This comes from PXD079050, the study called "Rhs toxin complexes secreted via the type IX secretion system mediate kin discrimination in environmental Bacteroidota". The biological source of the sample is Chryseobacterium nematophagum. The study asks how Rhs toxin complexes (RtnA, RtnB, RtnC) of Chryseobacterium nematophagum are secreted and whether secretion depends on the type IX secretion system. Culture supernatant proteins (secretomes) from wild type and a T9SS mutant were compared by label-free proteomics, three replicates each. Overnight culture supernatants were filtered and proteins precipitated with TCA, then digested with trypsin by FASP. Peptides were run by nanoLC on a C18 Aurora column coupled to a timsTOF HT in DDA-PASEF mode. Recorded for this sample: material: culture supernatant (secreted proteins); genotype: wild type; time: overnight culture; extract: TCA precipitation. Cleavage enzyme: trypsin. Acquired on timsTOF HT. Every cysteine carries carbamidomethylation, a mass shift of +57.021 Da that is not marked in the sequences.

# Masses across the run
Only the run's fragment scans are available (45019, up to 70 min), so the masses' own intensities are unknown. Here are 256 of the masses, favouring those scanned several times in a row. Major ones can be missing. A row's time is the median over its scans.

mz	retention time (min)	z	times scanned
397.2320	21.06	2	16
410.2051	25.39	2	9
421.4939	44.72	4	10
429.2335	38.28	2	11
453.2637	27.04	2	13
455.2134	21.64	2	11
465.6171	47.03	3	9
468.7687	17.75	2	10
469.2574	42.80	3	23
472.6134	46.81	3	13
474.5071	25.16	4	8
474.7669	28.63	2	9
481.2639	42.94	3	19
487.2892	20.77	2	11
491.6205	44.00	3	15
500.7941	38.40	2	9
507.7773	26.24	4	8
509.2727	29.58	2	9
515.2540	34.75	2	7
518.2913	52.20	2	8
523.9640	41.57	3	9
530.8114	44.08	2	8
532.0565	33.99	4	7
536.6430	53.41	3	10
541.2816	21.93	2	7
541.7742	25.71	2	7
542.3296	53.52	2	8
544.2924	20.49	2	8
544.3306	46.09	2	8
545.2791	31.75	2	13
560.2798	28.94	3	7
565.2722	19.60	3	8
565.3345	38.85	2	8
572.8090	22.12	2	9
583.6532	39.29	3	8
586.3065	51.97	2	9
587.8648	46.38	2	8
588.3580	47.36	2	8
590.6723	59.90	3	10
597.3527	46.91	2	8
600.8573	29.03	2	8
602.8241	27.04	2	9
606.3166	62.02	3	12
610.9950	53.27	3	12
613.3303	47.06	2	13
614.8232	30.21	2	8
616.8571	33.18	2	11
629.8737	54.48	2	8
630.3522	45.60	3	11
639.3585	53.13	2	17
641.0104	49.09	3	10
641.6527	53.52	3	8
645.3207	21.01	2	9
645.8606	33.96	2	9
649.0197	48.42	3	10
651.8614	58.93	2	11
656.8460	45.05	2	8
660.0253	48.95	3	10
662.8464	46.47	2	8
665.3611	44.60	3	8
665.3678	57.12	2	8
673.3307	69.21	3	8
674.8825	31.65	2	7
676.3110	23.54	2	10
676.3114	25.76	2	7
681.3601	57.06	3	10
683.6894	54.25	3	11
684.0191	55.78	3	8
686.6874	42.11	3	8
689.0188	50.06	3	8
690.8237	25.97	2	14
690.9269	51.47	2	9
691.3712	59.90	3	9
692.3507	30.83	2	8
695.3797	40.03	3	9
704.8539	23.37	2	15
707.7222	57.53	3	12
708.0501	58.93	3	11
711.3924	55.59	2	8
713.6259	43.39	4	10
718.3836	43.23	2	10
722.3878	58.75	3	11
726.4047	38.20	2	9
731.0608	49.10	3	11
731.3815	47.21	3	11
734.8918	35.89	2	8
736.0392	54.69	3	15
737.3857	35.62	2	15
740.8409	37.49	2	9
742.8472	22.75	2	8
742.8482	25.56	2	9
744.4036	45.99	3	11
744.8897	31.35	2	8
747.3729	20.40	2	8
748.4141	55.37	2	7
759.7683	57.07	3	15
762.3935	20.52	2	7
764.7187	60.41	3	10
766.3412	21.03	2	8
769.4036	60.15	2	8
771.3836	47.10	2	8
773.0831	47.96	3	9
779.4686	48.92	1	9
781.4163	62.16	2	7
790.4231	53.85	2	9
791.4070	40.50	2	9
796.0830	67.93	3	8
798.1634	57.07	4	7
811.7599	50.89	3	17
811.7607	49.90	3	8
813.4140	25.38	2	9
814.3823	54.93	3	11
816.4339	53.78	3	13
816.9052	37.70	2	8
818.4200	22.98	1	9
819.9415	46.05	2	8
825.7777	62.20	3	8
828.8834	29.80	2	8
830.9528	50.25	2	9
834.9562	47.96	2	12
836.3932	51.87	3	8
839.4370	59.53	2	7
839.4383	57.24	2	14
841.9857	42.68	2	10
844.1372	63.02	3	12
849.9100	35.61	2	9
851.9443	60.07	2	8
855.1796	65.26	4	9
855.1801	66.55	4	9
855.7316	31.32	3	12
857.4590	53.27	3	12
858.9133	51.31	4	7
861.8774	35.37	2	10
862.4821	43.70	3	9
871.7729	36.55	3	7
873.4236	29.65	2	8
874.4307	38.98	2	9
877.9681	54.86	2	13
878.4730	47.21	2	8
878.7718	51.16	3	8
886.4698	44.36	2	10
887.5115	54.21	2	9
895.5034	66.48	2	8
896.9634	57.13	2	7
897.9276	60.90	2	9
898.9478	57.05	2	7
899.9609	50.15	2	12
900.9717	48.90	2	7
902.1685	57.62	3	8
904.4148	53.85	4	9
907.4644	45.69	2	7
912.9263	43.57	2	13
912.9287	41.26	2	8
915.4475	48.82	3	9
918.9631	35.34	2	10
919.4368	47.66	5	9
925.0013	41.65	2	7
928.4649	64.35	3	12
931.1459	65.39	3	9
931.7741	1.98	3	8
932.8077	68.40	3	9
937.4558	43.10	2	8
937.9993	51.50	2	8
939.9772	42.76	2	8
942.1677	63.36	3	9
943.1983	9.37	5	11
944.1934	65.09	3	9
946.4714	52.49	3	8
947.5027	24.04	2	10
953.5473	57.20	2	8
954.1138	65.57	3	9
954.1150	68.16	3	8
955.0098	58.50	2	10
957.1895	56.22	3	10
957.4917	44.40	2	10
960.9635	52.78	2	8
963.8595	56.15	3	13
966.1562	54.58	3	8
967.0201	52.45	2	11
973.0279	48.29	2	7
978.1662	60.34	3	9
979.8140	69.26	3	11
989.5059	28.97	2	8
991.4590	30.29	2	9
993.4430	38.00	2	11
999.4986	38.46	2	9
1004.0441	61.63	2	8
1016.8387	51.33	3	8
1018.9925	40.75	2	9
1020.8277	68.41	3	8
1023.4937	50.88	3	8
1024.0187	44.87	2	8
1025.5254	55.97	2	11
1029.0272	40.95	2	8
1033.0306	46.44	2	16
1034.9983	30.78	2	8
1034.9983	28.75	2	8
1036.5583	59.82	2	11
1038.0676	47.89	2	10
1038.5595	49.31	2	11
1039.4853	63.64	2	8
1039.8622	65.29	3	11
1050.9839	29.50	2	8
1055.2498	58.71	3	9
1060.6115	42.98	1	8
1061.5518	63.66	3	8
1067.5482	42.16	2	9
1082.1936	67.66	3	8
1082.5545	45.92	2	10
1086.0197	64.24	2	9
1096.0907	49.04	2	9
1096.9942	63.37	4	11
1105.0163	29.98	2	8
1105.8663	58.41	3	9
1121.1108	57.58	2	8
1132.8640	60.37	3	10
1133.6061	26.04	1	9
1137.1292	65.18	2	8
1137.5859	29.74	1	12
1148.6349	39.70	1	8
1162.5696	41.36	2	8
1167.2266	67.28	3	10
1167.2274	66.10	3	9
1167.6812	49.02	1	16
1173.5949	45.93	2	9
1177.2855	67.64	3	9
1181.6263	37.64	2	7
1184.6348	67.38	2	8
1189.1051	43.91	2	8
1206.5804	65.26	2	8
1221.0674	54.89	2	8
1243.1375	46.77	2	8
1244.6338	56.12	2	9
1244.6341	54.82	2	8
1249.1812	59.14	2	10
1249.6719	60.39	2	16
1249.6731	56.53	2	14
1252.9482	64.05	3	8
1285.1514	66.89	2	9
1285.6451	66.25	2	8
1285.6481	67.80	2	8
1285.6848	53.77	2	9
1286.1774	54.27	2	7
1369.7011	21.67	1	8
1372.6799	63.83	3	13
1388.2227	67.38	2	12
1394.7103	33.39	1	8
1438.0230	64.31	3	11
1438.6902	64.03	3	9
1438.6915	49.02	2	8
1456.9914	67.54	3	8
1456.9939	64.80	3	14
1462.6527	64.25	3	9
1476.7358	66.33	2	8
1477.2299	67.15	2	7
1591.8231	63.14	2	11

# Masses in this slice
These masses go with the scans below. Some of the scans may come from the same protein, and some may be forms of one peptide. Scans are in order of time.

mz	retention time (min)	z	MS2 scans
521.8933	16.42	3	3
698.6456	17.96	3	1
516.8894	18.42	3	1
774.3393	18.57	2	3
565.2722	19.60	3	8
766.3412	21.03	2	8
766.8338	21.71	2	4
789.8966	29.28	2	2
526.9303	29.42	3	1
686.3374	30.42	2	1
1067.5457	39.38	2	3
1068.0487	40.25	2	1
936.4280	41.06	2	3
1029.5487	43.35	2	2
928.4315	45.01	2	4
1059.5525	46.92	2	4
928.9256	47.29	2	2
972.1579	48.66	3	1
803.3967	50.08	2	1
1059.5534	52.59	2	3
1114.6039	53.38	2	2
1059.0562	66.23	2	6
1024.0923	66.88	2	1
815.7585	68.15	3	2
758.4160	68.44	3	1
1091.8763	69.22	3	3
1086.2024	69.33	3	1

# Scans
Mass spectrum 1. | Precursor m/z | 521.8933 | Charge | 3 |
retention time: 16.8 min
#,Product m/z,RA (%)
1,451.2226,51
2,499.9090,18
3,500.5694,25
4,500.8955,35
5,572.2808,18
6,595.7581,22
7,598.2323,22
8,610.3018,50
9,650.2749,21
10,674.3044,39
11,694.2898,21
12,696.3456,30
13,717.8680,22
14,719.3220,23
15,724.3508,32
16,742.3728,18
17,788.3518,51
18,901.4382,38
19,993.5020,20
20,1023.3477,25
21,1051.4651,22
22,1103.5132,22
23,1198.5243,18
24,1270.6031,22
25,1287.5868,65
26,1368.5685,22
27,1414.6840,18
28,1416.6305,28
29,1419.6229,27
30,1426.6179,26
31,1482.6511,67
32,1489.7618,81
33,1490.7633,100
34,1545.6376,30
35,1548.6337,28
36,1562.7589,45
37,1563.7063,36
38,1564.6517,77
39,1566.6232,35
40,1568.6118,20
Proposed sequence: M(ox)EANSNLNM(ox)NHTR
ID confidence: 90%
Protein: Right-handed parallel beta-helix repeat-containing protein (D1632_18045, A0A3M7L648)
Peaks accounted for: 451.2226: y7 2+, 674.3044: y5, 724.3508: y6-CH4SO, 788.3518: y6, 901.4382: y7, 1198.5243: y10-H2O, 1287.5868: y11, 1416.6305: y12

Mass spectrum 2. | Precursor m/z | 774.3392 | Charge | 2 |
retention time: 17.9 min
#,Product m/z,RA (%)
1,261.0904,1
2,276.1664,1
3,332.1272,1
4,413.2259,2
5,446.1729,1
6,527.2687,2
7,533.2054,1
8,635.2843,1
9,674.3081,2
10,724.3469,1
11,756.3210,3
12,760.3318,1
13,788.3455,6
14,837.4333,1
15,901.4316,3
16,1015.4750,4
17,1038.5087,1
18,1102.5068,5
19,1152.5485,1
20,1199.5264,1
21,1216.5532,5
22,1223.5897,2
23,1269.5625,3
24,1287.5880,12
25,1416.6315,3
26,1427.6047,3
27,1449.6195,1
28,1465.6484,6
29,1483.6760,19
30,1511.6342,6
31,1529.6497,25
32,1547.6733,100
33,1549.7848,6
Against scan 1, this peptide measures about 15.99 Da lighter. Recurring here: scan 1's y5, y6, y7, y11 and y12.
Proposed sequence: MEANSNLNM(ox)NHTR
ID confidence: 99%
Protein: Right-handed parallel beta-helix repeat-containing protein (D1632_18045, A0A3M7L648)
Peaks accounted for: 261.0904: b2, 276.1664: y2, 332.1272: b3, 413.2259: y3, 446.1729: b4, 527.2687: y4, 533.2054: b5, 674.3081: y5, 724.3469: y6-CH4SO, 760.3318: b7, 788.3455: y6, 837.4333: y7-CH4SO, 901.4316: y7, 1015.4750: y8, 1038.5087: y9-CH4SO, 1102.5068: y9, 1152.5485: y10-CH4SO, 1199.5264: y10-NH3, 1216.5532: y10, 1223.5897: y11-CH4SO, 1287.5880: y11, 1416.6315: y12, 1547.6733: prec

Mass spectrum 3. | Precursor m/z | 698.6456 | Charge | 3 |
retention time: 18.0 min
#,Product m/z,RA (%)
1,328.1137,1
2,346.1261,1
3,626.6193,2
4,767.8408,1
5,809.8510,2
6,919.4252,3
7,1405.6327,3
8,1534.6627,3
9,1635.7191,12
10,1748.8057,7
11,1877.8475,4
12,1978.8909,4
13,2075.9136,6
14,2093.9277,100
Proposed sequence: DTEITENKEDTENREDR
ID confidence: 90%
Protein: TonB C-terminal domain-containing protein (D1632_05795, A0A3M7L9B7)
Peaks accounted for: 328.1137: b3-H2O, 346.1261: b3, 626.6193: y15 3+, 767.8408: y12 2+, 809.8510: y13-NH3 2+, 919.4252: y7, 1405.6327: y11, 1534.6627: y12, 1635.7191: y13, 1748.8057: y14, 1877.8475: y15, 1978.8909: y16, 2093.9277: prec

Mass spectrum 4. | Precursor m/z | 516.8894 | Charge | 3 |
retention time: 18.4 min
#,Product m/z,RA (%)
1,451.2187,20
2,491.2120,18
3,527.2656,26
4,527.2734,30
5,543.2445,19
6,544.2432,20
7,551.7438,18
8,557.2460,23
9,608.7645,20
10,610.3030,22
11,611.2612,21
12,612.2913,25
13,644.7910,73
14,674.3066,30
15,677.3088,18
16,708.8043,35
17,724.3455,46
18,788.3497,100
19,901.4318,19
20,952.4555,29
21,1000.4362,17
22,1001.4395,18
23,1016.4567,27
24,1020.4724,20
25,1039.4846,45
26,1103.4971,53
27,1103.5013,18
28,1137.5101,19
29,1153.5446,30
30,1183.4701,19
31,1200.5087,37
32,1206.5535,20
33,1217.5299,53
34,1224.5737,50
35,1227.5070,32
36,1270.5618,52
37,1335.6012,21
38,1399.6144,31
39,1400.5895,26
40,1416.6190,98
Against scan 2, the neutral mass is about 0.98 Da heavier. Recurring here: that scan's y4, y5, y6 and y7. Moved by the same mass: that scan's y8 to 1016.4567, y9 to 1103.4971, y10 to 1217.5299.
Proposed sequence: MEANSN(deam)LNM(ox)NHTR
ID confidence: 98%
Protein: Right-handed parallel beta-helix repeat-containing protein (D1632_18045, A0A3M7L648)
Peaks accounted for: 451.2187: y7 2+, 527.2656: y4, 543.2445: y9-H2O 2+, 610.3030: y5-CH4SO, 644.7910: y11 2+, 674.3066: y5, 724.3455: y6-CH4SO, 788.3497: y6, 901.4318: y7, 952.4555: y8-CH4SO, 1016.4567: y8, 1103.4971: y9, 1200.5087: y10-NH3, 1217.5299: y10, 1224.5737: y11-CH4SO, 1270.5618: y11-H2O, 1399.6144: y12-H2O, 1400.5895: y12-NH3

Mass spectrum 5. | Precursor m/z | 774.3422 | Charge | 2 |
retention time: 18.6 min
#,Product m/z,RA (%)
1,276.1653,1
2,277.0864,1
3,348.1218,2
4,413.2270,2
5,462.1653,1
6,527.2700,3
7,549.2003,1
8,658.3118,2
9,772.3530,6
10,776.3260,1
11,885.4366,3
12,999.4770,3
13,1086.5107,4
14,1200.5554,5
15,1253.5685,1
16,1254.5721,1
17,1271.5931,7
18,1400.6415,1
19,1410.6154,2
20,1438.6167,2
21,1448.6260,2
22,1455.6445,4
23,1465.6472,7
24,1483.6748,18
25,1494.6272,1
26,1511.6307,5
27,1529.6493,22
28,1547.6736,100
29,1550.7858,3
The same precursor as scan 2. A modification may sit on another residue here, which would move the fragments between the two sites. Shared peaks include scan 2's y2, y3 and y4.
Proposed sequence: M(ox)EANSNLNMNHTR
ID confidence: 99%
Protein: Right-handed parallel beta-helix repeat-containing protein (D1632_18045, A0A3M7L648)
Peaks accounted for: 276.1653: y2, 277.0864: b2, 348.1218: b3, 413.2270: y3, 462.1653: b4, 527.2700: y4, 549.2003: b5, 658.3118: y5, 772.3530: y6, 776.3260: b7, 885.4366: y7, 999.4770: y8, 1086.5107: y9, 1200.5554: y10, 1253.5685: y11-H2O, 1254.5721: y11-NH3, 1271.5931: y11, 1400.6415: y12, 1547.6736: prec

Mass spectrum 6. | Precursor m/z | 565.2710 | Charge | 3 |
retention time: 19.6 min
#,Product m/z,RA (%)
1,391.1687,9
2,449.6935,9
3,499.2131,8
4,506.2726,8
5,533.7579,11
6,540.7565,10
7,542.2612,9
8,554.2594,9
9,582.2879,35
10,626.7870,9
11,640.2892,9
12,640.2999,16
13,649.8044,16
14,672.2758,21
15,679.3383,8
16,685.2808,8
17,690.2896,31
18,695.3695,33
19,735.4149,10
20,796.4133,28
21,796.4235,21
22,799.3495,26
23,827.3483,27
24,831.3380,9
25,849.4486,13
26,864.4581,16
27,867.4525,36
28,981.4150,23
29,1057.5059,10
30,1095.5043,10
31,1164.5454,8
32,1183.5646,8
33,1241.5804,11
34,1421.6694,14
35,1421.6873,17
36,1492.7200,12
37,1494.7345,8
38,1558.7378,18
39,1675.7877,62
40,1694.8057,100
Proposed sequence: GGSHSYTHATIANYSK
ID confidence: 90%
Protein: Right-handed parallel beta-helix repeat-containing protein (D1632_18045, A0A3M7L648)
Peaks accounted for: 449.6935: b9 2+, 582.2879: y5, 640.2892: b13-H2O 2+, 672.2758: b7-H2O, 690.2896: b7, 695.3695: y6, 796.4235: y7, 799.3495: a8, 827.3483: b8, 849.4486: y8-H2O, 867.4525: y8, 981.4150: b10-H2O, 1183.5646: b12, 1492.7200: y13

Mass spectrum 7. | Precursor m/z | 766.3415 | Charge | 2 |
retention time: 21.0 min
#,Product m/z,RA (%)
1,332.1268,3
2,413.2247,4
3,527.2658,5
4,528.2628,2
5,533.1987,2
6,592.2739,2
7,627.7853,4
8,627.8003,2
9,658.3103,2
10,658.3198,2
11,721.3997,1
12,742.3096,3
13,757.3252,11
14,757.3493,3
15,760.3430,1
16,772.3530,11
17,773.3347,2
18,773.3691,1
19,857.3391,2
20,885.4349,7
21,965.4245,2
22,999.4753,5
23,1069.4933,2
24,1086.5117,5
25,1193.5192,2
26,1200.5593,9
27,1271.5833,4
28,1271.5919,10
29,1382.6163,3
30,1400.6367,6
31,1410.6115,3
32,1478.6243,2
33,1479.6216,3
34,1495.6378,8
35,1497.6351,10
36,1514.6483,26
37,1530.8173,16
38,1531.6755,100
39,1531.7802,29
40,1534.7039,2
Against scan 2, the neutral mass is about 16.00 Da lighter. The peaks in common include scan 2's b3, b5, b7, y3 and y4. Shifted by that mass: scan 2's y5 to 658.3103, y6 to 772.3530, y7 to 885.4349, y8 to 999.4753, y9 to 1086.5117.
Proposed sequence: MEANSNLNMNHTR
ID confidence: 99%
Protein: Right-handed parallel beta-helix repeat-containing protein (D1632_18045, A0A3M7L648)
Peaks accounted for: 332.1268: b3, 413.2247: y3, 527.2658: y4, 533.1987: b5, 592.2739: y10-NH3 2+, 627.7853: y11-NH3 2+, 658.3103: y5, 742.3096: b7-H2O, 757.3252: prec-H2O 2+, 760.3430: b7, 772.3530: y6, 857.3391: b8-NH3, 885.4349: y7, 999.4753: y8, 1069.4933: y9-NH3, 1086.5117: y9, 1200.5593: y10, 1271.5919: y11, 1382.6163: y12-H2O, 1400.6367: y12, 1531.6755: prec

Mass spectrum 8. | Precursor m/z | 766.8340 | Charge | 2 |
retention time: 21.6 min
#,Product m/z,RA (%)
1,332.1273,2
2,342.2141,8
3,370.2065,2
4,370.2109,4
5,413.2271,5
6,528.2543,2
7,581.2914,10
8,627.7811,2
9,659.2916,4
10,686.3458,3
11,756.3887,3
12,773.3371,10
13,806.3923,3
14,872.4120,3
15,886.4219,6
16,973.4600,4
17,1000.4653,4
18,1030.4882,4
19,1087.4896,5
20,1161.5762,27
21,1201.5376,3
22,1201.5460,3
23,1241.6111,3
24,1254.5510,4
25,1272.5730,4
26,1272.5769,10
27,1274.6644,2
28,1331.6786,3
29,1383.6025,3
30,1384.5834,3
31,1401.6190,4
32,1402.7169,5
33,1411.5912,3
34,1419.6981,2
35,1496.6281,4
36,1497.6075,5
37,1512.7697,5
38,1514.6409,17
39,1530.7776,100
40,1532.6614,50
Against scan 7, the neutral mass is about 0.98 Da heavier. The peaks in common include scan 7's b3 and y3. Shifted by that mass: that scan's y4 to 528.2543, y5 to 659.2916, y6 to 773.3371, y7 to 886.4219, y8 to 1000.4653.
Proposed sequence: MEANSNLNMN(deam)HTR
ID confidence: 99%
Protein: Right-handed parallel beta-helix repeat-containing protein (D1632_18045, A0A3M7L648)
Peaks accounted for: 332.1273: b3, 413.2271: y3, 528.2543: y4, 627.7811: y11-H2O 2+, 659.2916: y5, 773.3371: y6, 886.4219: y7, 1000.4653: y8, 1087.4896: y9, 1201.5376: y10, 1272.5769: y11, 1383.6025: y12-H2O, 1384.5834: y12-NH3, 1401.6190: y12, 1532.6614: prec

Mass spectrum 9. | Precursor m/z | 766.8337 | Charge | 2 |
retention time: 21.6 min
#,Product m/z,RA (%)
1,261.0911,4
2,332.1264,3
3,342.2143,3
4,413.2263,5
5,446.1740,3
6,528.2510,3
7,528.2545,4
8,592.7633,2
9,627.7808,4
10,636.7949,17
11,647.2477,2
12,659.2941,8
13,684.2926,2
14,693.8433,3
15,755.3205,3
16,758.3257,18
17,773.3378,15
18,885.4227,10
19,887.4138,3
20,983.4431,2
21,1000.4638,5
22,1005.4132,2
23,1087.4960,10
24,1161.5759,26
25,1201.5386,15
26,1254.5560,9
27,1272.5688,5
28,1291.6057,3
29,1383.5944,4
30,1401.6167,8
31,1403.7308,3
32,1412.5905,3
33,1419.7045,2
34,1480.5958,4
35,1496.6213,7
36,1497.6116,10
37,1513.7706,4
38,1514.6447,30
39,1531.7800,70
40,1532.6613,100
Same precursor as scan 8 and at about the same time. Recurring here: that scan's y4, y5, y6, y8, y9, y10, y11 and y12.
Proposed sequence: MEANSNLNMN(deam)HTR
ID confidence: 99%
Protein: Right-handed parallel beta-helix repeat-containing protein (D1632_18045, A0A3M7L648)
Peaks accounted for: 261.0911: b2, 332.1264: b3, 413.2263: y3, 446.1740: b4, 528.2510: y4, 592.7633: y10-NH3 2+, 627.7808: y11-H2O 2+, 636.7949: y11 2+, 647.2477: b6, 659.2941: y5, 755.3205: y6-H2O, 758.3257: prec-NH3 2+, 773.3378: y6, 983.4431: y8-NH3, 1000.4638: y8, 1005.4132: b9, 1087.4960: y9, 1201.5386: y10, 1254.5560: y11-H2O, 1272.5688: y11, 1383.5944: y12-H2O, 1401.6167: y12, 1532.6613: prec

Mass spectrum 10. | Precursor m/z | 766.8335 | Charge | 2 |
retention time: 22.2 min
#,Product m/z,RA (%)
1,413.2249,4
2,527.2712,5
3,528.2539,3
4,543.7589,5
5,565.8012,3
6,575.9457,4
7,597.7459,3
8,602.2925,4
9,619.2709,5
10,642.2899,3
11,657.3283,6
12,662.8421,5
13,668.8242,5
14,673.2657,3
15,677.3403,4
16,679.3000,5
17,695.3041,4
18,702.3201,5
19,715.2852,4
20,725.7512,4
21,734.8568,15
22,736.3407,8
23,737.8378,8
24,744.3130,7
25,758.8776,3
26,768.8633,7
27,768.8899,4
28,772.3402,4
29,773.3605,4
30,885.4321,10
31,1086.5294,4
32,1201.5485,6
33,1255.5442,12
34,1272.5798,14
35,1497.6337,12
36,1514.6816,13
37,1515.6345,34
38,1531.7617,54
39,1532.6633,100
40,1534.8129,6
Same precursor as scan 9. A modification may sit on another residue here, which would move the fragments between the two sites. Recurring here: that scan's y3, y10 and y11.
Proposed sequence: MEAN(deam)SNLNMNHTR
ID confidence: 85%
Protein: Right-handed parallel beta-helix repeat-containing protein (D1632_18045, A0A3M7L648)
Peaks accounted for: 413.2249: y3, 527.2712: y4, 543.7589: y9 2+, 772.3402: y6, 885.4321: y7, 1086.5294: y9, 1201.5485: y10, 1255.5442: y11-NH3, 1272.5798: y11, 1532.6633: prec

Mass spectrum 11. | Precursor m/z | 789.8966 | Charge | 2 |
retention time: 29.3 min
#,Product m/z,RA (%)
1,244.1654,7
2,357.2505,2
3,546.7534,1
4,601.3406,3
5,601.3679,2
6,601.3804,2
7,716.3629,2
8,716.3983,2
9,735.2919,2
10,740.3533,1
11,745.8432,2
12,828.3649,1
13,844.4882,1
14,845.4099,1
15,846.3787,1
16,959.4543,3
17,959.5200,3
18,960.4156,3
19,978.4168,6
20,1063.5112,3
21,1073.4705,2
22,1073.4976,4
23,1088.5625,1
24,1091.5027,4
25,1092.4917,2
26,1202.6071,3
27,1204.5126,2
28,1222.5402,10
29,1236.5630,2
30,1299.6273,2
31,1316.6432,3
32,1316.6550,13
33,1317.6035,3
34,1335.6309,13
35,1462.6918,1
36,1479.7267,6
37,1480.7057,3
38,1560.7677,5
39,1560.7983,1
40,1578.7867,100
Proposed sequence: VYNNEDKDIMIPK
ID confidence: 99%
Protein: Right-handed parallel beta-helix repeat-containing protein (D1632_18045, A0A3M7L648)
Peaks accounted for: 244.1654: y2, 357.2505: y3, 601.3804: y5, 716.3983: y6, 735.2919: b6, 740.3533: y12 2+, 844.4882: y7, 846.3787: b7-NH3, 959.5200: y8, 960.4156: b8-H2O, 978.4168: b8, 1063.5112: a9, 1073.4976: b9-H2O, 1088.5625: y9, 1091.5027: b9, 1202.6071: y10, 1204.5126: b10-H2O, 1222.5402: b10, 1299.6273: y11-NH3, 1316.6550: y11, 1317.6035: b11-H2O, 1335.6309: b11, 1462.6918: y12-NH3, 1479.7267: y12, 1578.7867: prec

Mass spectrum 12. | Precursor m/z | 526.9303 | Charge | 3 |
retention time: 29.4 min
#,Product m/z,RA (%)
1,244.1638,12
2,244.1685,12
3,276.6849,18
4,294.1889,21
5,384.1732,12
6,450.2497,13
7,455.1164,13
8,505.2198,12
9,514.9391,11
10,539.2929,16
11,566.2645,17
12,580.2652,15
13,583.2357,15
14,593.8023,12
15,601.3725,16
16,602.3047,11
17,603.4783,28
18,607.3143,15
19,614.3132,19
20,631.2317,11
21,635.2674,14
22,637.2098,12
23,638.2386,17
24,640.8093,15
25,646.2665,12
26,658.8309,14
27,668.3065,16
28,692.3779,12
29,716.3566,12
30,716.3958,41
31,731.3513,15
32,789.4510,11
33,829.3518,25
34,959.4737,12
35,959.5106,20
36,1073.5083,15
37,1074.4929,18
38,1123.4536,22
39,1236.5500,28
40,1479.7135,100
Same neutral mass as scan 11, in a different charge state and at about the same time. Shared peaks include scan 11's y2, y5, y6, y8 and y12.
Proposed sequence: VYNNEDKDIMIPK
ID confidence: 99%
Protein: Right-handed parallel beta-helix repeat-containing protein (D1632_18045, A0A3M7L648)
Peaks accounted for: 244.1638: y2, 601.3725: y5, 658.8309: y11 2+, 668.3065: b11 2+, 716.3958: y6, 731.3513: y12-H2O 2+, 959.5106: y8, 1073.5083: b9-H2O, 1074.4929: b9-NH3, 1479.7135: y12

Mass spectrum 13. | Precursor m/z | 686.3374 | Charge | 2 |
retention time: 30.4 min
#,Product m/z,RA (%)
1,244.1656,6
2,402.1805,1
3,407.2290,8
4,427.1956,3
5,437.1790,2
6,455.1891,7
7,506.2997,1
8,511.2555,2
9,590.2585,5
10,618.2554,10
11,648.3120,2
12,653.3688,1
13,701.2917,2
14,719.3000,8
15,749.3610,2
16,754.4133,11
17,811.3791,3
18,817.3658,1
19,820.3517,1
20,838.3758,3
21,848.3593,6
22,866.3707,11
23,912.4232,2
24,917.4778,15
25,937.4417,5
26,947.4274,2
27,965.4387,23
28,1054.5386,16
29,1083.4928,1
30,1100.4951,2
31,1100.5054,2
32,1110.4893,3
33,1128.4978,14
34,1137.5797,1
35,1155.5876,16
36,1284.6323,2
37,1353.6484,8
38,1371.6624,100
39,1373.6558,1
Proposed sequence: SETHYTFVYPK
ID confidence: 99%
Protein: TonB C-terminal domain-containing protein (D1632_05795, A0A3M7L9B7)
Peaks accounted for: 244.1656: y2, 402.1805: int(THY), 407.2290: y3, 427.1956: a4, 437.1790: b4-H2O, 455.1891: b4, 506.2997: y4, 511.2555: int(YTFV), 590.2585: a5, 618.2554: b5, 653.3688: y5, 701.2917: b6-H2O, 719.3000: b6, 754.4133: y6, 838.3758: a7, 848.3593: b7-H2O, 866.3707: b7, 917.4778: y7, 937.4417: a8, 947.4274: b8-H2O, 965.4387: b8, 1054.5386: y8, 1100.5054: a9, 1110.4893: b9-H2O, 1128.4978: b9, 1137.5797: y9-H2O, 1155.5876: y9, 1284.6323: y10, 1371.6624: prec

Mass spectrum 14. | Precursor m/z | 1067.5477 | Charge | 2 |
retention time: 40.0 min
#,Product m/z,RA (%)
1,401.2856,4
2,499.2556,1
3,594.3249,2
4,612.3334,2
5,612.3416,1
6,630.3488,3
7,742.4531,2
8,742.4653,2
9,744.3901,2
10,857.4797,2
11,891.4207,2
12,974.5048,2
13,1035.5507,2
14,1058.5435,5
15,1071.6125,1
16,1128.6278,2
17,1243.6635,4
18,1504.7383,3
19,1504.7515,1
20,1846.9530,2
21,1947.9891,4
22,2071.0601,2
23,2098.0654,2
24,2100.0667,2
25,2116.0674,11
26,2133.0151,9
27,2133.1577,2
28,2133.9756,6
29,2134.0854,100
Proposed sequence: VSTGATLNM(ox)N(deam)GTLDNQVIIR
ID confidence: 99%
Protein: Right-handed parallel beta-helix repeat-containing protein (D1632_18045, A0A3M7L648)
Peaks accounted for: 401.2856: y3, 499.2556: b6-H2O, 612.3334: b7-H2O, 630.3488: b7, 742.4531: y6, 744.3901: b8, 857.4797: y7, 891.4207: b9, 974.5048: y18 2+, 1058.5435: prec-H2O 2+, 1071.6125: y9, 1128.6278: y10, 1243.6635: y11, 1504.7383: y13, 1846.9530: y17, 1947.9891: y18, 2134.0854: prec

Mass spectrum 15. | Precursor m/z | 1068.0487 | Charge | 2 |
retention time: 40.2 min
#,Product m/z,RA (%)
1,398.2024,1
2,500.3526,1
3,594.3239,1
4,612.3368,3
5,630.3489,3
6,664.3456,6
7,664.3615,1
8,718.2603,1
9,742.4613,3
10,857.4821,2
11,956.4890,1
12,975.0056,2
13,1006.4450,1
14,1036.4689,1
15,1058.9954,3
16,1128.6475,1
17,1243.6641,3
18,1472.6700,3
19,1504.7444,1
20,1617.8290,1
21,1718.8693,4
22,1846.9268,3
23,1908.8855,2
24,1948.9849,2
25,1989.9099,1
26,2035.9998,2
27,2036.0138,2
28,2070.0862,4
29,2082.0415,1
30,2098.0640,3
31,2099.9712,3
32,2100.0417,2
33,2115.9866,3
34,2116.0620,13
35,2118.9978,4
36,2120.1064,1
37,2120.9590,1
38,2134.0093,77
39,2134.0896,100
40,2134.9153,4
Proposed sequence: VSTGATLNM(ox)N(deam)GTLDNQVIIR picked at isotope +1
ID confidence: 90%
Protein: Right-handed parallel beta-helix repeat-containing protein (D1632_18045, A0A3M7L648)
Peaks accounted for: 398.2024: b5-H2O, 500.3526: y4, 612.3368: b7-H2O, 630.3489: b7, 742.4613: y6, 857.4821: y7, 1006.4450: b10, 1128.6475: y10, 1243.6641: y11, 1504.7444: y13, 1617.8290: y14, 1718.8693: y15, 1846.9268: y17, 2134.0896: prec

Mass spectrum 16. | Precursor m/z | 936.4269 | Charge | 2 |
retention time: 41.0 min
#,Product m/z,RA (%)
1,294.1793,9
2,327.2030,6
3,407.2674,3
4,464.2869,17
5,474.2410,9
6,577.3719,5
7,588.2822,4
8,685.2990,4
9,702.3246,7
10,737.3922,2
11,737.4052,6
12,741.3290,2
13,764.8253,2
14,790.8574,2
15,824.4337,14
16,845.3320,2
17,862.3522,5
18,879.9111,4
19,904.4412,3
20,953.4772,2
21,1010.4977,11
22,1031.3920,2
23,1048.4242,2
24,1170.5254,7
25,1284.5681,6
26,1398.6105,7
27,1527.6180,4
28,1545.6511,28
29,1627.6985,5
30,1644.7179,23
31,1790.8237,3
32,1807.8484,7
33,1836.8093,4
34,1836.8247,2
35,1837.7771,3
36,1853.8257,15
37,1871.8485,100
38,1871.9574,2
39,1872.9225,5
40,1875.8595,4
Proposed sequence: NLVM(ox)NNCGESCIGIFK
ID confidence: 99%
Protein: Right-handed parallel beta-helix repeat-containing protein (D1632_18045, A0A3M7L648)
Peaks accounted for: 294.1793: y2, 327.2030: b3, 407.2674: y3, 464.2869: y4, 474.2410: b4, 577.3719: y5, 588.2822: b5, 685.2990: b6-NH3, 702.3246: b6, 737.4052: y6, 824.4337: y7, 845.3320: b7-NH3, 862.3522: b7, 953.4772: y8, 1010.4977: y9, 1031.3920: b9-NH3, 1048.4242: b9, 1170.5254: y10, 1284.5681: y11, 1398.6105: y12, 1545.6511: y13, 1627.6985: y14-NH3, 1644.7179: y14, 1871.8485: prec

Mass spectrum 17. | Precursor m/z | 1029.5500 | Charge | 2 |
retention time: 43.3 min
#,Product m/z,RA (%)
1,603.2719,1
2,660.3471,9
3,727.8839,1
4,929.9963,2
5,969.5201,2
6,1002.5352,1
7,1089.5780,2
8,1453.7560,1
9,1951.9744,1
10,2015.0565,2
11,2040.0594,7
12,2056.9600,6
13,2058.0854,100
Proposed sequence: TAAVYVNLHSTQIPSGLMR
ID confidence: 60%
Protein: CHRD domain-containing protein (D1632_07480, A0A3M7L9P7), if the peptide is right
Peaks accounted for: 660.3471: y6, 969.5201: b9, 1002.5352: y9, 1089.5780: y10, 1453.7560: y13, 2058.0854: prec

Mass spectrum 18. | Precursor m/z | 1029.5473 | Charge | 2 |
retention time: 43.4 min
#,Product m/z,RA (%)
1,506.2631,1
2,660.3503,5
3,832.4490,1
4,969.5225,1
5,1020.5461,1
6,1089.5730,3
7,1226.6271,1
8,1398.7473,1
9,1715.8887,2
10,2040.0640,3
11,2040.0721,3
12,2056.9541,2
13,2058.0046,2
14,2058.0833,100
Proposed sequence: TAAVYVNLHSTQIPSGLMR
ID confidence: 90%
Protein: CHRD domain-containing protein (D1632_07480, A0A3M7L9P7)
Peaks accounted for: 506.2631: b5, 660.3503: y6, 832.4490: b8, 969.5225: b9, 1020.5461: prec-H2O 2+, 1089.5730: y10, 1226.6271: y11, 1398.7473: b13, 1715.8887: y15, 2058.0833: prec

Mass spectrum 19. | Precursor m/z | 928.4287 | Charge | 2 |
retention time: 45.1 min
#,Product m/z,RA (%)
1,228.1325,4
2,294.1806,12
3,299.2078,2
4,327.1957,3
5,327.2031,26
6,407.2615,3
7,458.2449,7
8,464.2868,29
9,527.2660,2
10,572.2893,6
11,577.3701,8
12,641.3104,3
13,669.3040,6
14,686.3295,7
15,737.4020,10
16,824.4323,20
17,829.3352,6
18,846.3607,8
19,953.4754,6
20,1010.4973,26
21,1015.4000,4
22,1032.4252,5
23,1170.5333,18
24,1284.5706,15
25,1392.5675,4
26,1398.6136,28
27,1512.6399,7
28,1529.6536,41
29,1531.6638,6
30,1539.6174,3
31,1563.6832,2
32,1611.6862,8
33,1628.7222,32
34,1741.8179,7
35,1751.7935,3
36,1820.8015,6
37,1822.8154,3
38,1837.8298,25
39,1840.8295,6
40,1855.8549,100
Relative to scan 16, this peptide measures about 16.00 Da lighter. Recurring here: scan 16's y5, y6, y7, y8, y9, y10, y11 and y12. Shifted by that mass: that scan's b4 to 458.2449, b5 to 572.2893, b6 to 686.3295, b7 to 846.3607, b9 to 1032.4252.
Proposed sequence: NLVMNNCGESCIGIFK
ID confidence: 99%
Protein: Right-handed parallel beta-helix repeat-containing protein (D1632_18045, A0A3M7L648)
Peaks accounted for: 228.1325: b2, 294.1806: y2, 299.2078: a3, 327.2031: b3, 407.2615: y3, 458.2449: b4, 464.2868: y4, 572.2893: b5, 577.3701: y5, 669.3040: b6-NH3, 686.3295: b6, 737.4020: y6, 824.4323: y7, 829.3352: b7-NH3, 846.3607: b7, 953.4754: y8, 1010.4973: y9, 1015.4000: b9-NH3, 1032.4252: b9, 1170.5333: y10, 1284.5706: y11, 1392.5675: b12, 1398.6136: y12, 1512.6399: y13-NH3, 1529.6536: y13, 1611.6862: y14-NH3, 1628.7222: y14, 1741.8179: y15, 1855.8549: prec

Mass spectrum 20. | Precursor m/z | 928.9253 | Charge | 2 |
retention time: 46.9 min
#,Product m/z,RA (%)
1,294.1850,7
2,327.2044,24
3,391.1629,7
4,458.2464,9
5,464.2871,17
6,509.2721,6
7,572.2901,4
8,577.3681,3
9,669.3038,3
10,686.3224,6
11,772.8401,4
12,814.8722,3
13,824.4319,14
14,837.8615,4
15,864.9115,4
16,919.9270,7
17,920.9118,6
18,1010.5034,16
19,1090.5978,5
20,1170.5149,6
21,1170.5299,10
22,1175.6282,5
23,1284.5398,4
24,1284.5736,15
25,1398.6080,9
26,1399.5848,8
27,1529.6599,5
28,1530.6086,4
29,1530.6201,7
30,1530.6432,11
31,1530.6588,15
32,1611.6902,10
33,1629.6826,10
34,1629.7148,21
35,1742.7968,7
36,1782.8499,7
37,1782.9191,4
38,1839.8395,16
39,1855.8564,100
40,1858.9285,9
Proposed sequence: NLVMNNCGESCIGIFK picked at isotope +1
ID confidence: 75%
Close rivals: NLVMN(deam)NCGESCIGIFK - 15%
Either deamidation, or the instrument picked a heavier isotope.
Protein: Right-handed parallel beta-helix repeat-containing protein (D1632_18045, A0A3M7L648)
Peaks accounted for (best match): 294.1850: y2, 327.2044: b3, 458.2464: b4, 464.2871: y4, 572.2901: b5, 577.3681: y5, 669.3038: b6-NH3, 686.3224: b6, 814.8722: y14 2+, 824.4319: y7, 919.9270: prec-NH3 2+, 1010.5034: y9, 1170.5299: y10, 1284.5736: y11, 1398.6080: y12, 1529.6599: y13, 1611.6902: y14-NH3, 1855.8564: prec

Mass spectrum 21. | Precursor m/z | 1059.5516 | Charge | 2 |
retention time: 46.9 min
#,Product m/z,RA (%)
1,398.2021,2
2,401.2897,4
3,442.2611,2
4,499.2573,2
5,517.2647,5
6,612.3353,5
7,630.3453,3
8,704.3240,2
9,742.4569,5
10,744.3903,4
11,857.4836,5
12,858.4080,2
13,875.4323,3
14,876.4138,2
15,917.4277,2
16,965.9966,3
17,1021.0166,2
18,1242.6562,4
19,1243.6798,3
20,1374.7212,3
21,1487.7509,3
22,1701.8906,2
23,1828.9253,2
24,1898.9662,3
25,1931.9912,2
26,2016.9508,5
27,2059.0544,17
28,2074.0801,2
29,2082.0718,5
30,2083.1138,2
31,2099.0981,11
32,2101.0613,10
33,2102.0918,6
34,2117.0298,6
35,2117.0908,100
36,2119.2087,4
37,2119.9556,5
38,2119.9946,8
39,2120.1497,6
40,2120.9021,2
Against scan 14, the neutral mass is about 15.99 Da lighter. Shared peaks include scan 14's b7, b8, y3, y6, y7 and y11. Shifted by that mass: scan 14's b9 to 875.4323, y18 to 1931.9912.
Proposed sequence: VSTGATLNMN(deam)GTLDNQVIIR
ID confidence: 80%
Protein: Right-handed parallel beta-helix repeat-containing protein (D1632_18045, A0A3M7L648), if the peptide is right
Peaks accounted for: 398.2021: b5-H2O, 401.2897: y3, 499.2573: b6-H2O, 517.2647: b6, 612.3353: b7-H2O, 630.3453: b7, 742.4569: y6, 744.3903: b8, 857.4836: y7, 858.4080: b9-NH3, 875.4323: b9, 1243.6798: y11, 1374.7212: y12, 1931.9912: y18

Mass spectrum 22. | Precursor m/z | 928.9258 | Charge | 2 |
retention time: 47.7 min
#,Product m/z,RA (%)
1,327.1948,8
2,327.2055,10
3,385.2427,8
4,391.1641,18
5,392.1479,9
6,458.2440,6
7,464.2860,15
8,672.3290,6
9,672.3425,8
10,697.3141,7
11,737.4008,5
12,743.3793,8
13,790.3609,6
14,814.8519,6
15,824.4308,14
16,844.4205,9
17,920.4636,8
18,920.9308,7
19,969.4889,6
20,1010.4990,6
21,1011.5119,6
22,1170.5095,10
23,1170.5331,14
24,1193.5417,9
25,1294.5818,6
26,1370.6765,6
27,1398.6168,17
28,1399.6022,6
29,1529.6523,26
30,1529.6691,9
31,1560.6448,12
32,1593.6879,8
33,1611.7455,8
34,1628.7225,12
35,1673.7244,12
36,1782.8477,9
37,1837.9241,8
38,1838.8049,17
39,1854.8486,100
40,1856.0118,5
Proposed sequence: NLVMNNCGESCIGIFK picked at isotope +1
ID confidence: 90%
Protein: Right-handed parallel beta-helix repeat-containing protein (D1632_18045, A0A3M7L648)
Peaks accounted for: 327.2055: b3, 458.2440: b4, 464.2860: y4, 737.4008: y6, 824.4308: y7, 1010.4990: y9, 1170.5331: y10, 1398.6168: y12, 1529.6523: y13, 1628.7225: y14

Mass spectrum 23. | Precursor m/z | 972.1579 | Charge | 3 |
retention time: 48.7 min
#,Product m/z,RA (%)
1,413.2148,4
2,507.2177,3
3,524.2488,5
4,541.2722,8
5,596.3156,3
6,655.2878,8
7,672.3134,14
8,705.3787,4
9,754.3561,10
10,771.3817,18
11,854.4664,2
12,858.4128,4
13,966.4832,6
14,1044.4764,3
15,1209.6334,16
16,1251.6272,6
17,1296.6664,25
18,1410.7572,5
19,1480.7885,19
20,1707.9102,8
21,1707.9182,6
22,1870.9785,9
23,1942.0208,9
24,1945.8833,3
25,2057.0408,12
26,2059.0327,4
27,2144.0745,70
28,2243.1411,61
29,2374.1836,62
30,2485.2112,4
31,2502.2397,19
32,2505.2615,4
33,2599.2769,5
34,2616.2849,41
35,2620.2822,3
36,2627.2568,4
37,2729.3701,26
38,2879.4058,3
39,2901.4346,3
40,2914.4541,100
Proposed sequence: GQINQMVSDAYNIALSPSNERPPVTGR
ID confidence: 99%
Protein: CHRD domain-containing protein (D1632_07480, A0A3M7L9P7)
Peaks accounted for: 413.2148: b4, 524.2488: b5-NH3, 541.2722: b5, 596.3156: y11-H2O 2+, 655.2878: b6-NH3, 672.3134: b6, 705.3787: y13 2+, 754.3561: b7-NH3, 771.3817: b7, 854.4664: y16 2+, 858.4128: b8, 966.4832: prec-NH3 3+, 1044.4764: b10, 1209.6334: y11, 1251.6272: y23 2+, 1296.6664: y12, 1480.7885: y14, 1707.9102: y16, 1870.9785: y17, 1942.0208: y18, 2057.0408: y19, 2144.0745: y20, 2243.1411: y21, 2374.1836: y22, 2485.2112: y23-NH3, 2502.2397: y23, 2599.2769: y24-NH3, 2616.2849: y24, 2729.3701: y25, 2914.4541: prec

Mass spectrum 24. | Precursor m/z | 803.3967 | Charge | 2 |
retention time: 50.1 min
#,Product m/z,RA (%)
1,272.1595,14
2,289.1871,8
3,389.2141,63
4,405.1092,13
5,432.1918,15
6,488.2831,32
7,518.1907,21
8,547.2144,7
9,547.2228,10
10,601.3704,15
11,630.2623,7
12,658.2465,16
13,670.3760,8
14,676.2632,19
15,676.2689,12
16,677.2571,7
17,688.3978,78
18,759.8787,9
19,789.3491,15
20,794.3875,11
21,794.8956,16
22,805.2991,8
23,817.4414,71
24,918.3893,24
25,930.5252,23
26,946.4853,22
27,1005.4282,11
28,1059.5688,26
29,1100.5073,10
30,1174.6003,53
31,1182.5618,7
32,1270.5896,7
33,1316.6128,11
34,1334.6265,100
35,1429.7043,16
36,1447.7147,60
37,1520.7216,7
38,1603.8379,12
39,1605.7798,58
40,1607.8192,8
Proposed sequence: SALCDELESLVNQK
ID confidence: 99%
Protein: TonB C-terminal domain-containing protein (D1632_05795, A0A3M7L9B7)
Peaks accounted for: 272.1595: b3, 389.2141: y3, 405.1092: int(CDE), 432.1918: b4, 488.2831: y4, 518.1907: int(LCDE), 547.2144: b5, 601.3704: y5, 658.2465: b6-H2O, 676.2632: b6, 688.3978: y6, 759.8787: y13 2+, 789.3491: b7, 794.3875: prec-H2O 2+, 794.8956: prec-H2O 2+ iso1, 817.4414: y7, 918.3893: b8, 930.5252: y8, 1005.4282: b9, 1059.5688: y9, 1100.5073: b10-H2O, 1174.6003: y10, 1316.6128: y11-H2O, 1334.6265: y11, 1429.7043: y12-H2O, 1447.7147: y12, 1605.7798: prec

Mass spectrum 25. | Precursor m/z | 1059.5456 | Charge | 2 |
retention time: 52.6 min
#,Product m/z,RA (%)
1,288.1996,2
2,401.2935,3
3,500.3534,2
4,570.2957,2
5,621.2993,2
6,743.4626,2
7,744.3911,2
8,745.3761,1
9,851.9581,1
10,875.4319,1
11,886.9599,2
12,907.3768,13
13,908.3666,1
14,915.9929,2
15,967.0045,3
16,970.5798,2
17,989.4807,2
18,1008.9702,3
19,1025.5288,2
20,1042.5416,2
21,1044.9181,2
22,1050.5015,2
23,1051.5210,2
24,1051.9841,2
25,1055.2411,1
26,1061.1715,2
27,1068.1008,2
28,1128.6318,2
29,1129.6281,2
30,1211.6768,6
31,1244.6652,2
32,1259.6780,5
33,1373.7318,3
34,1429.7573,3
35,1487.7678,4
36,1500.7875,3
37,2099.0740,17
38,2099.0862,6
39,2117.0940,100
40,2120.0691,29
Proposed sequence: VSTGATLNMNGTLDNQVIIR picked at isotope +1
ID confidence: 80%
Protein: Right-handed parallel beta-helix repeat-containing protein (D1632_18045, A0A3M7L648), if the peptide is right
Peaks accounted for: 288.1996: y2, 401.2935: y3, 500.3534: y4, 744.3911: b8, 875.4319: b9, 886.9599: y16 2+, 970.5798: y8, 989.4807: b10, 1128.6318: y10, 1129.6281: y10 iso1, 1373.7318: y12, 1487.7678: y13

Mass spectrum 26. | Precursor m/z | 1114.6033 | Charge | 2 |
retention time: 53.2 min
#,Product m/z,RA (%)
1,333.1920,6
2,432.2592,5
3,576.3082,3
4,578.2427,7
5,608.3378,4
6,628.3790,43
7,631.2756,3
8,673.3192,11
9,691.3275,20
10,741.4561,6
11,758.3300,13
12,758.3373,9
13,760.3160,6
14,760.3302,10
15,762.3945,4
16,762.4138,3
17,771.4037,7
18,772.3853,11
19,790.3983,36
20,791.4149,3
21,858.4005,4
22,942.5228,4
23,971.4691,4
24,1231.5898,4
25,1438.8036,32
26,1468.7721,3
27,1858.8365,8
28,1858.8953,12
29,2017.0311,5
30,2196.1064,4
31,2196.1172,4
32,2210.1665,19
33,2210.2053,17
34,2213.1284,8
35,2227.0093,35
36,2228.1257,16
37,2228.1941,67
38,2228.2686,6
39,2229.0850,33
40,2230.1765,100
Proposed sequence: LVSEFDVPLNTANSIPVVTGR
ID confidence: 90%
Protein: CHRD domain-containing protein (D1632_07480, A0A3M7L9P7)
Peaks accounted for: 333.1920: y3, 432.2592: y4, 576.3082: b5, 628.3790: y6, 673.3192: b6-H2O, 691.3275: b6, 741.4561: y7, 772.3853: b7-H2O, 790.3983: b7, 942.5228: y9, 1438.8036: y14, 2228.1941: prec

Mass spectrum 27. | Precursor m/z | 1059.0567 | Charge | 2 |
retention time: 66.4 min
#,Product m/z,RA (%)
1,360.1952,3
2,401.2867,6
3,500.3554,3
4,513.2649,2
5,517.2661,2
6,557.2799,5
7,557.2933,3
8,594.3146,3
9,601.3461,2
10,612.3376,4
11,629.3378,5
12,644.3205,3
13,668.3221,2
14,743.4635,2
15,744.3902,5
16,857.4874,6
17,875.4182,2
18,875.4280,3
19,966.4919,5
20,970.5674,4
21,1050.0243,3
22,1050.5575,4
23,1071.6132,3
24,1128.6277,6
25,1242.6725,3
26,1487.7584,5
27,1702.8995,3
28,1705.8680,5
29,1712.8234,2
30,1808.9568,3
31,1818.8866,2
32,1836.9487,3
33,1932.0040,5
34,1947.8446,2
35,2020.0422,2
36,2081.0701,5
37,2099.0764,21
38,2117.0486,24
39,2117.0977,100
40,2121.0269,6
Relative to scan 14, this peptide measures about 16.98 Da lighter. The peaks in common include that scan's b8, y3, y7, y9 and y10. Moved by the same mass: that scan's y13 to 1487.7584.
Proposed sequence: VSTGATLNMNGTLDNQVIIR
ID confidence: 99%
Protein: Right-handed parallel beta-helix repeat-containing protein (D1632_18045, A0A3M7L648)
Peaks accounted for: 401.2867: y3, 500.3554: y4, 517.2661: b6, 612.3376: b7-H2O, 744.3902: b8, 857.4874: y7, 875.4280: b9, 970.5674: y8, 1071.6132: y9, 1128.6277: y10, 1242.6725: y11, 1487.7584: y13, 2117.0977: prec

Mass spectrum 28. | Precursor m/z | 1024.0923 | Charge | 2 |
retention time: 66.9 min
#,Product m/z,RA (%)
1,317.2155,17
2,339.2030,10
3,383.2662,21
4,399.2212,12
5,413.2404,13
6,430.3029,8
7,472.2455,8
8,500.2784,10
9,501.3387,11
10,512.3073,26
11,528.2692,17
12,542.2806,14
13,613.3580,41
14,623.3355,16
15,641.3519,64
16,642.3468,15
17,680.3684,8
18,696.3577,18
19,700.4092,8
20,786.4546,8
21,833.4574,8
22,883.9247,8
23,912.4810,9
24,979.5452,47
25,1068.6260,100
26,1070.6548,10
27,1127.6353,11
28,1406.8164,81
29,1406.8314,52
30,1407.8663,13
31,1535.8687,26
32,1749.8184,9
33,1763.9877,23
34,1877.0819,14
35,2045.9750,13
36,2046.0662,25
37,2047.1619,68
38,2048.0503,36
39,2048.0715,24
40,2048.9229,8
Proposed sequence: GIIVEEPQIPDEIIAIVAK
ID confidence: 99%
Protein: TonB C-terminal domain-containing protein (D1632_05795, A0A3M7L9B7)
Peaks accounted for: 317.2155: y3, 339.2030: int(PQI), 383.2662: b4, 430.3029: y4, 501.3387: y5, 512.3073: b5, 613.3580: a6, 623.3355: b6-H2O, 641.3519: b6, 979.5452: b9, 1068.6260: y10, 1406.8314: y13, 1535.8687: y14, 1763.9877: y16, 1877.0819: y17, 2047.1619: prec

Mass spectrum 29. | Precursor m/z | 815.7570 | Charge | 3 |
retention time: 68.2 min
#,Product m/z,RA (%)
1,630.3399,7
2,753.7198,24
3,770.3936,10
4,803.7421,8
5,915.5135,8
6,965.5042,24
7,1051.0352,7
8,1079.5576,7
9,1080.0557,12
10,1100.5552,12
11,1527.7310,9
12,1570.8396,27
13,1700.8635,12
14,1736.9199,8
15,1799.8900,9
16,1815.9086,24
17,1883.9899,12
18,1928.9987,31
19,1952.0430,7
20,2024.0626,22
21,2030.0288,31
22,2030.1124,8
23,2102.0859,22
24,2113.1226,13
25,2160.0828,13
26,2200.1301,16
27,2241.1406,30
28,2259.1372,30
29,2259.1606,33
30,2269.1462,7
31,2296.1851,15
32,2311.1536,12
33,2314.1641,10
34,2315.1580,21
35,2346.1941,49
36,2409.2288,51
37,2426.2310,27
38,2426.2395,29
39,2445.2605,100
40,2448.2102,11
Compared with scan 14, this peptide measures about 311.17 Da heavier. Recurring here: scan 14's b7. Shifted by that mass: that scan's y13 to 1815.9086 (y16 here), y18 to 2259.1606 (y21 here).
Proposed sequence: VSTGATLNMNGTLDNQVIIRGDR
ID confidence: 90%
Protein: Right-handed parallel beta-helix repeat-containing protein (D1632_18045, A0A3M7L648)
Peaks accounted for: 630.3399: b7, 753.7198: y21 3+, 1051.0352: y19 2+, 1079.5576: y20 2+, 1080.0557: y20 2+ iso1, 1570.8396: y14, 1815.9086: y16, 1928.9987: y17, 2030.0288: y18, 2241.1406: y21-H2O, 2259.1606: y21, 2346.1941: y22, 2445.2605: prec

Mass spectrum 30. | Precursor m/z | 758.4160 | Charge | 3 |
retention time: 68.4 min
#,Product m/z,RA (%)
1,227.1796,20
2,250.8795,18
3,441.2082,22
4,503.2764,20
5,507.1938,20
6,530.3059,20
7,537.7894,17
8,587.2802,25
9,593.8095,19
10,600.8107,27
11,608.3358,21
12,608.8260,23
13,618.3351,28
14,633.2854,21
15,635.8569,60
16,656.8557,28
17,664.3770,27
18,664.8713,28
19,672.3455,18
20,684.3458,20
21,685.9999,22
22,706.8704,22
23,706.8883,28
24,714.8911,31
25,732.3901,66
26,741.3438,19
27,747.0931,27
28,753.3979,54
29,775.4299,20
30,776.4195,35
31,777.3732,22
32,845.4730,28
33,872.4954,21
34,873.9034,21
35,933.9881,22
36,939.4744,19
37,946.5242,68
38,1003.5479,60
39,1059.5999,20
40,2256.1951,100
Proposed sequence: IIYGDLTINPNITLNIEAGTK
ID confidence: 90%
Protein: Right-handed parallel beta-helix repeat-containing protein (D1632_18045, A0A3M7L648)
Peaks accounted for: 227.1796: b2, 530.3059: y10 2+, 635.8569: y12 2+, 732.3901: y7, 776.4195: b7, 845.4730: y8, 933.9881: y18-NH3 2+, 946.5242: y9, 1003.5479: b9, 1059.5999: y10

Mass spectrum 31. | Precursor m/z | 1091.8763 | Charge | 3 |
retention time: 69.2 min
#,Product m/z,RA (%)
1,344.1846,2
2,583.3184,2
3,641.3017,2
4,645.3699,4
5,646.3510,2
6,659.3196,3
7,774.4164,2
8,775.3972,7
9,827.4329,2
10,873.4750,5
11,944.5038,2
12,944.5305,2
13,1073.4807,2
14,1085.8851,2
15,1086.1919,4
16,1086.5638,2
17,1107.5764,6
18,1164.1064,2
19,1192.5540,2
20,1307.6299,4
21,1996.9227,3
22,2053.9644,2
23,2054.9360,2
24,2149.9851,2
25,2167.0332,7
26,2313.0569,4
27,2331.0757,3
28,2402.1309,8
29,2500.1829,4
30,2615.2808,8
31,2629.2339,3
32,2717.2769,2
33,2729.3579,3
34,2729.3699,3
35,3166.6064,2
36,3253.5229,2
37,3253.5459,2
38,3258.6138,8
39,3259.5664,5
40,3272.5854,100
Proposed sequence: QTNAMISNSFIHTFQEFGIYAVESIVNGR
ID confidence: 90%
Protein: Right-handed parallel beta-helix repeat-containing protein (D1632_18045, A0A3M7L648)
Peaks accounted for: 641.3017: b6-H2O, 645.3699: y6, 659.3196: b6, 774.4164: y7, 873.4750: y8, 944.5038: y9, 1085.8851: prec-H2O 3+, 1086.1919: prec-NH3 3+, 1107.5764: y10, 1164.1064: y20 2+, 1192.5540: b21-NH3 2+, 1996.9227: b17, 2053.9644: b18, 2149.9851: b19-NH3, 2167.0332: b19, 2313.0569: b20-NH3, 2500.1829: b22, 2615.2808: y23, 2629.2339: b23

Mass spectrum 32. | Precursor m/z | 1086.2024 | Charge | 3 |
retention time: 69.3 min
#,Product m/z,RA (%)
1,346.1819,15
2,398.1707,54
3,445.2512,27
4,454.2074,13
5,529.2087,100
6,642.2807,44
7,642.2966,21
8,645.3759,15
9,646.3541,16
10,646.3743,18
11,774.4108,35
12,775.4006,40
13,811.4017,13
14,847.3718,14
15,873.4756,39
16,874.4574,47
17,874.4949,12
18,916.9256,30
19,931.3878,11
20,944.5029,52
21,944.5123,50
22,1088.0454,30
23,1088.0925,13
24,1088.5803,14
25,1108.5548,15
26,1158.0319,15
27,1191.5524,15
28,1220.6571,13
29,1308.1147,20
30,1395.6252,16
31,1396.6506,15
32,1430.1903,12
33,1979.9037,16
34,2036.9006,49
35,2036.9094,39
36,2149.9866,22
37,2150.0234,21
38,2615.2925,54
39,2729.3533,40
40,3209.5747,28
Relative to scan 31, this peptide measures about 17.02 Da lighter. Shared peaks include scan 31's y6, y7, y8, y9 and y23. Shifted by that mass: that scan's b6 to 642.2966, b17 to 1979.9037, b18 to 2036.9094, b19 to 2149.9866.
Proposed sequence: (pyro)-QTNAMISNSFIHTFQEFGIYAVESIVNGR
ID confidence: 90%
Protein: Right-handed parallel beta-helix repeat-containing protein (D1632_18045, A0A3M7L648)
Peaks accounted for: 346.1819: y3, 398.1707: b4, 445.2512: y4, 529.2087: b5, 642.2966: b6, 645.3759: y6, 774.4108: y7, 873.4756: y8, 916.9256: b16 2+, 944.5123: y9, 1220.6571: y11, 1430.1903: y25 2+, 1979.9037: b17, 2036.9094: b18, 2149.9866: b19, 2615.2925: y23

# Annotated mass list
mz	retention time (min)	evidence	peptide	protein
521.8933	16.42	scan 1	M(ox)EANSNLNM(ox)NHTR	Right-handed parallel beta-helix repeat-containing protein (A0A3M7L648)
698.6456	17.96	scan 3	DTEITENKEDTENREDR	TonB C-terminal domain-containing protein (A0A3M7L9B7)
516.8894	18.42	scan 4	MEANSN(deam)LNM(ox)NHTR	Right-handed parallel beta-helix repeat-containing protein (A0A3M7L648)
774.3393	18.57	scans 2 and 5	M(ox)EANSNLNMNHTR	Right-handed parallel beta-helix repeat-containing protein (A0A3M7L648)
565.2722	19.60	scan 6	GGSHSYTHATIANYSK	Right-handed parallel beta-helix repeat-containing protein (A0A3M7L648)
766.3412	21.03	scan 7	MEANSNLNMNHTR	Right-handed parallel beta-helix repeat-containing protein (A0A3M7L648)
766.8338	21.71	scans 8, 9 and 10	MEANSNLNMN(deam)HTR	Right-handed parallel beta-helix repeat-containing protein (A0A3M7L648)
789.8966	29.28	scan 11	VYNNEDKDIMIPK	Right-handed parallel beta-helix repeat-containing protein (A0A3M7L648)
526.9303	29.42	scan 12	VYNNEDKDIMIPK	Right-handed parallel beta-helix repeat-containing protein (A0A3M7L648)
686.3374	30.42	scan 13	SETHYTFVYPK	TonB C-terminal domain-containing protein (A0A3M7L9B7)
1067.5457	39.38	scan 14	VSTGATLNM(ox)N(deam)GTLDNQVIIR	Right-handed parallel beta-helix repeat-containing protein (A0A3M7L648)
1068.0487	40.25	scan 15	VSTGATLNM(ox)N(deam)GTLDNQVIIR picked at isotope +1	Right-handed parallel beta-helix repeat-containing protein (A0A3M7L648)
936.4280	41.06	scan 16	NLVM(ox)NNCGESCIGIFK	Right-handed parallel beta-helix repeat-containing protein (A0A3M7L648)
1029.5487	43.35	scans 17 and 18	TAAVYVNLHSTQIPSGLMR	CHRD domain-containing protein (A0A3M7L9P7)
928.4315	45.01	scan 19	NLVMNNCGESCIGIFK	Right-handed parallel beta-helix repeat-containing protein (A0A3M7L648)
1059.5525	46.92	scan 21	VSTGATLNMN(deam)GTLDNQVIIR (uncertain)	Right-handed parallel beta-helix repeat-containing protein (A0A3M7L648), if the peptide is right
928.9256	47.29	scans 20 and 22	NLVMNNCGESCIGIFK picked at isotope +1	Right-handed parallel beta-helix repeat-containing protein (A0A3M7L648)
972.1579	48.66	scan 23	GQINQMVSDAYNIALSPSNERPPVTGR	CHRD domain-containing protein (A0A3M7L9P7)
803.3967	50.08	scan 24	SALCDELESLVNQK	TonB C-terminal domain-containing protein (A0A3M7L9B7)
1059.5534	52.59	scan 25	VSTGATLNMNGTLDNQVIIR picked at isotope +1 (uncertain)	Right-handed parallel beta-helix repeat-containing protein (A0A3M7L648), if the peptide is right
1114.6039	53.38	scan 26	LVSEFDVPLNTANSIPVVTGR	CHRD domain-containing protein (A0A3M7L9P7)
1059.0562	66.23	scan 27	VSTGATLNMNGTLDNQVIIR	Right-handed parallel beta-helix repeat-containing protein (A0A3M7L648)
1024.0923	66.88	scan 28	GIIVEEPQIPDEIIAIVAK	TonB C-terminal domain-containing protein (A0A3M7L9B7)
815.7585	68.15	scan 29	VSTGATLNMNGTLDNQVIIRGDR	Right-handed parallel beta-helix repeat-containing protein (A0A3M7L648)
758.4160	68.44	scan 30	IIYGDLTINPNITLNIEAGTK	Right-handed parallel beta-helix repeat-containing protein (A0A3M7L648)
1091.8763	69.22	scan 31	QTNAMISNSFIHTFQEFGIYAVESIVNGR	Right-handed parallel beta-helix repeat-containing protein (A0A3M7L648)
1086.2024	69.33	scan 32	(pyro)-QTNAMISNSFIHTFQEFGIYAVESIVNGR	Right-handed parallel beta-helix repeat-containing protein (A0A3M7L648)

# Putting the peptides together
- Scans 1, 2, 4, 5, 6, 7, 8, 9, 10, 11, 12, 14, 15, 16, 19, 20, 22, 27, 29, 30, 31 and 32: 8 peptides of Right-handed parallel beta-helix repeat-containing protein (D1632_18045, A0A3M7L648). These scans cover residues 59-71, 172-192, 203-225, 242-254 and 266-326 of its 469 residues. Scans 21 and 25 may belong here too.
- Scans 3, 13, 24 and 28: 4 peptides of TonB C-terminal domain-containing protein (D1632_05795, A0A3M7L9B7). These scans cover residues 135-145, 170-205 and 207-220 of its 387 residues.
- Scans 18, 23 and 26: 3 peptides of CHRD domain-containing protein (D1632_07480, A0A3M7L9P7). These scans cover residues 30-50, 150-176 and 249-267 of its 271 residues. Scan 17 may belong here too.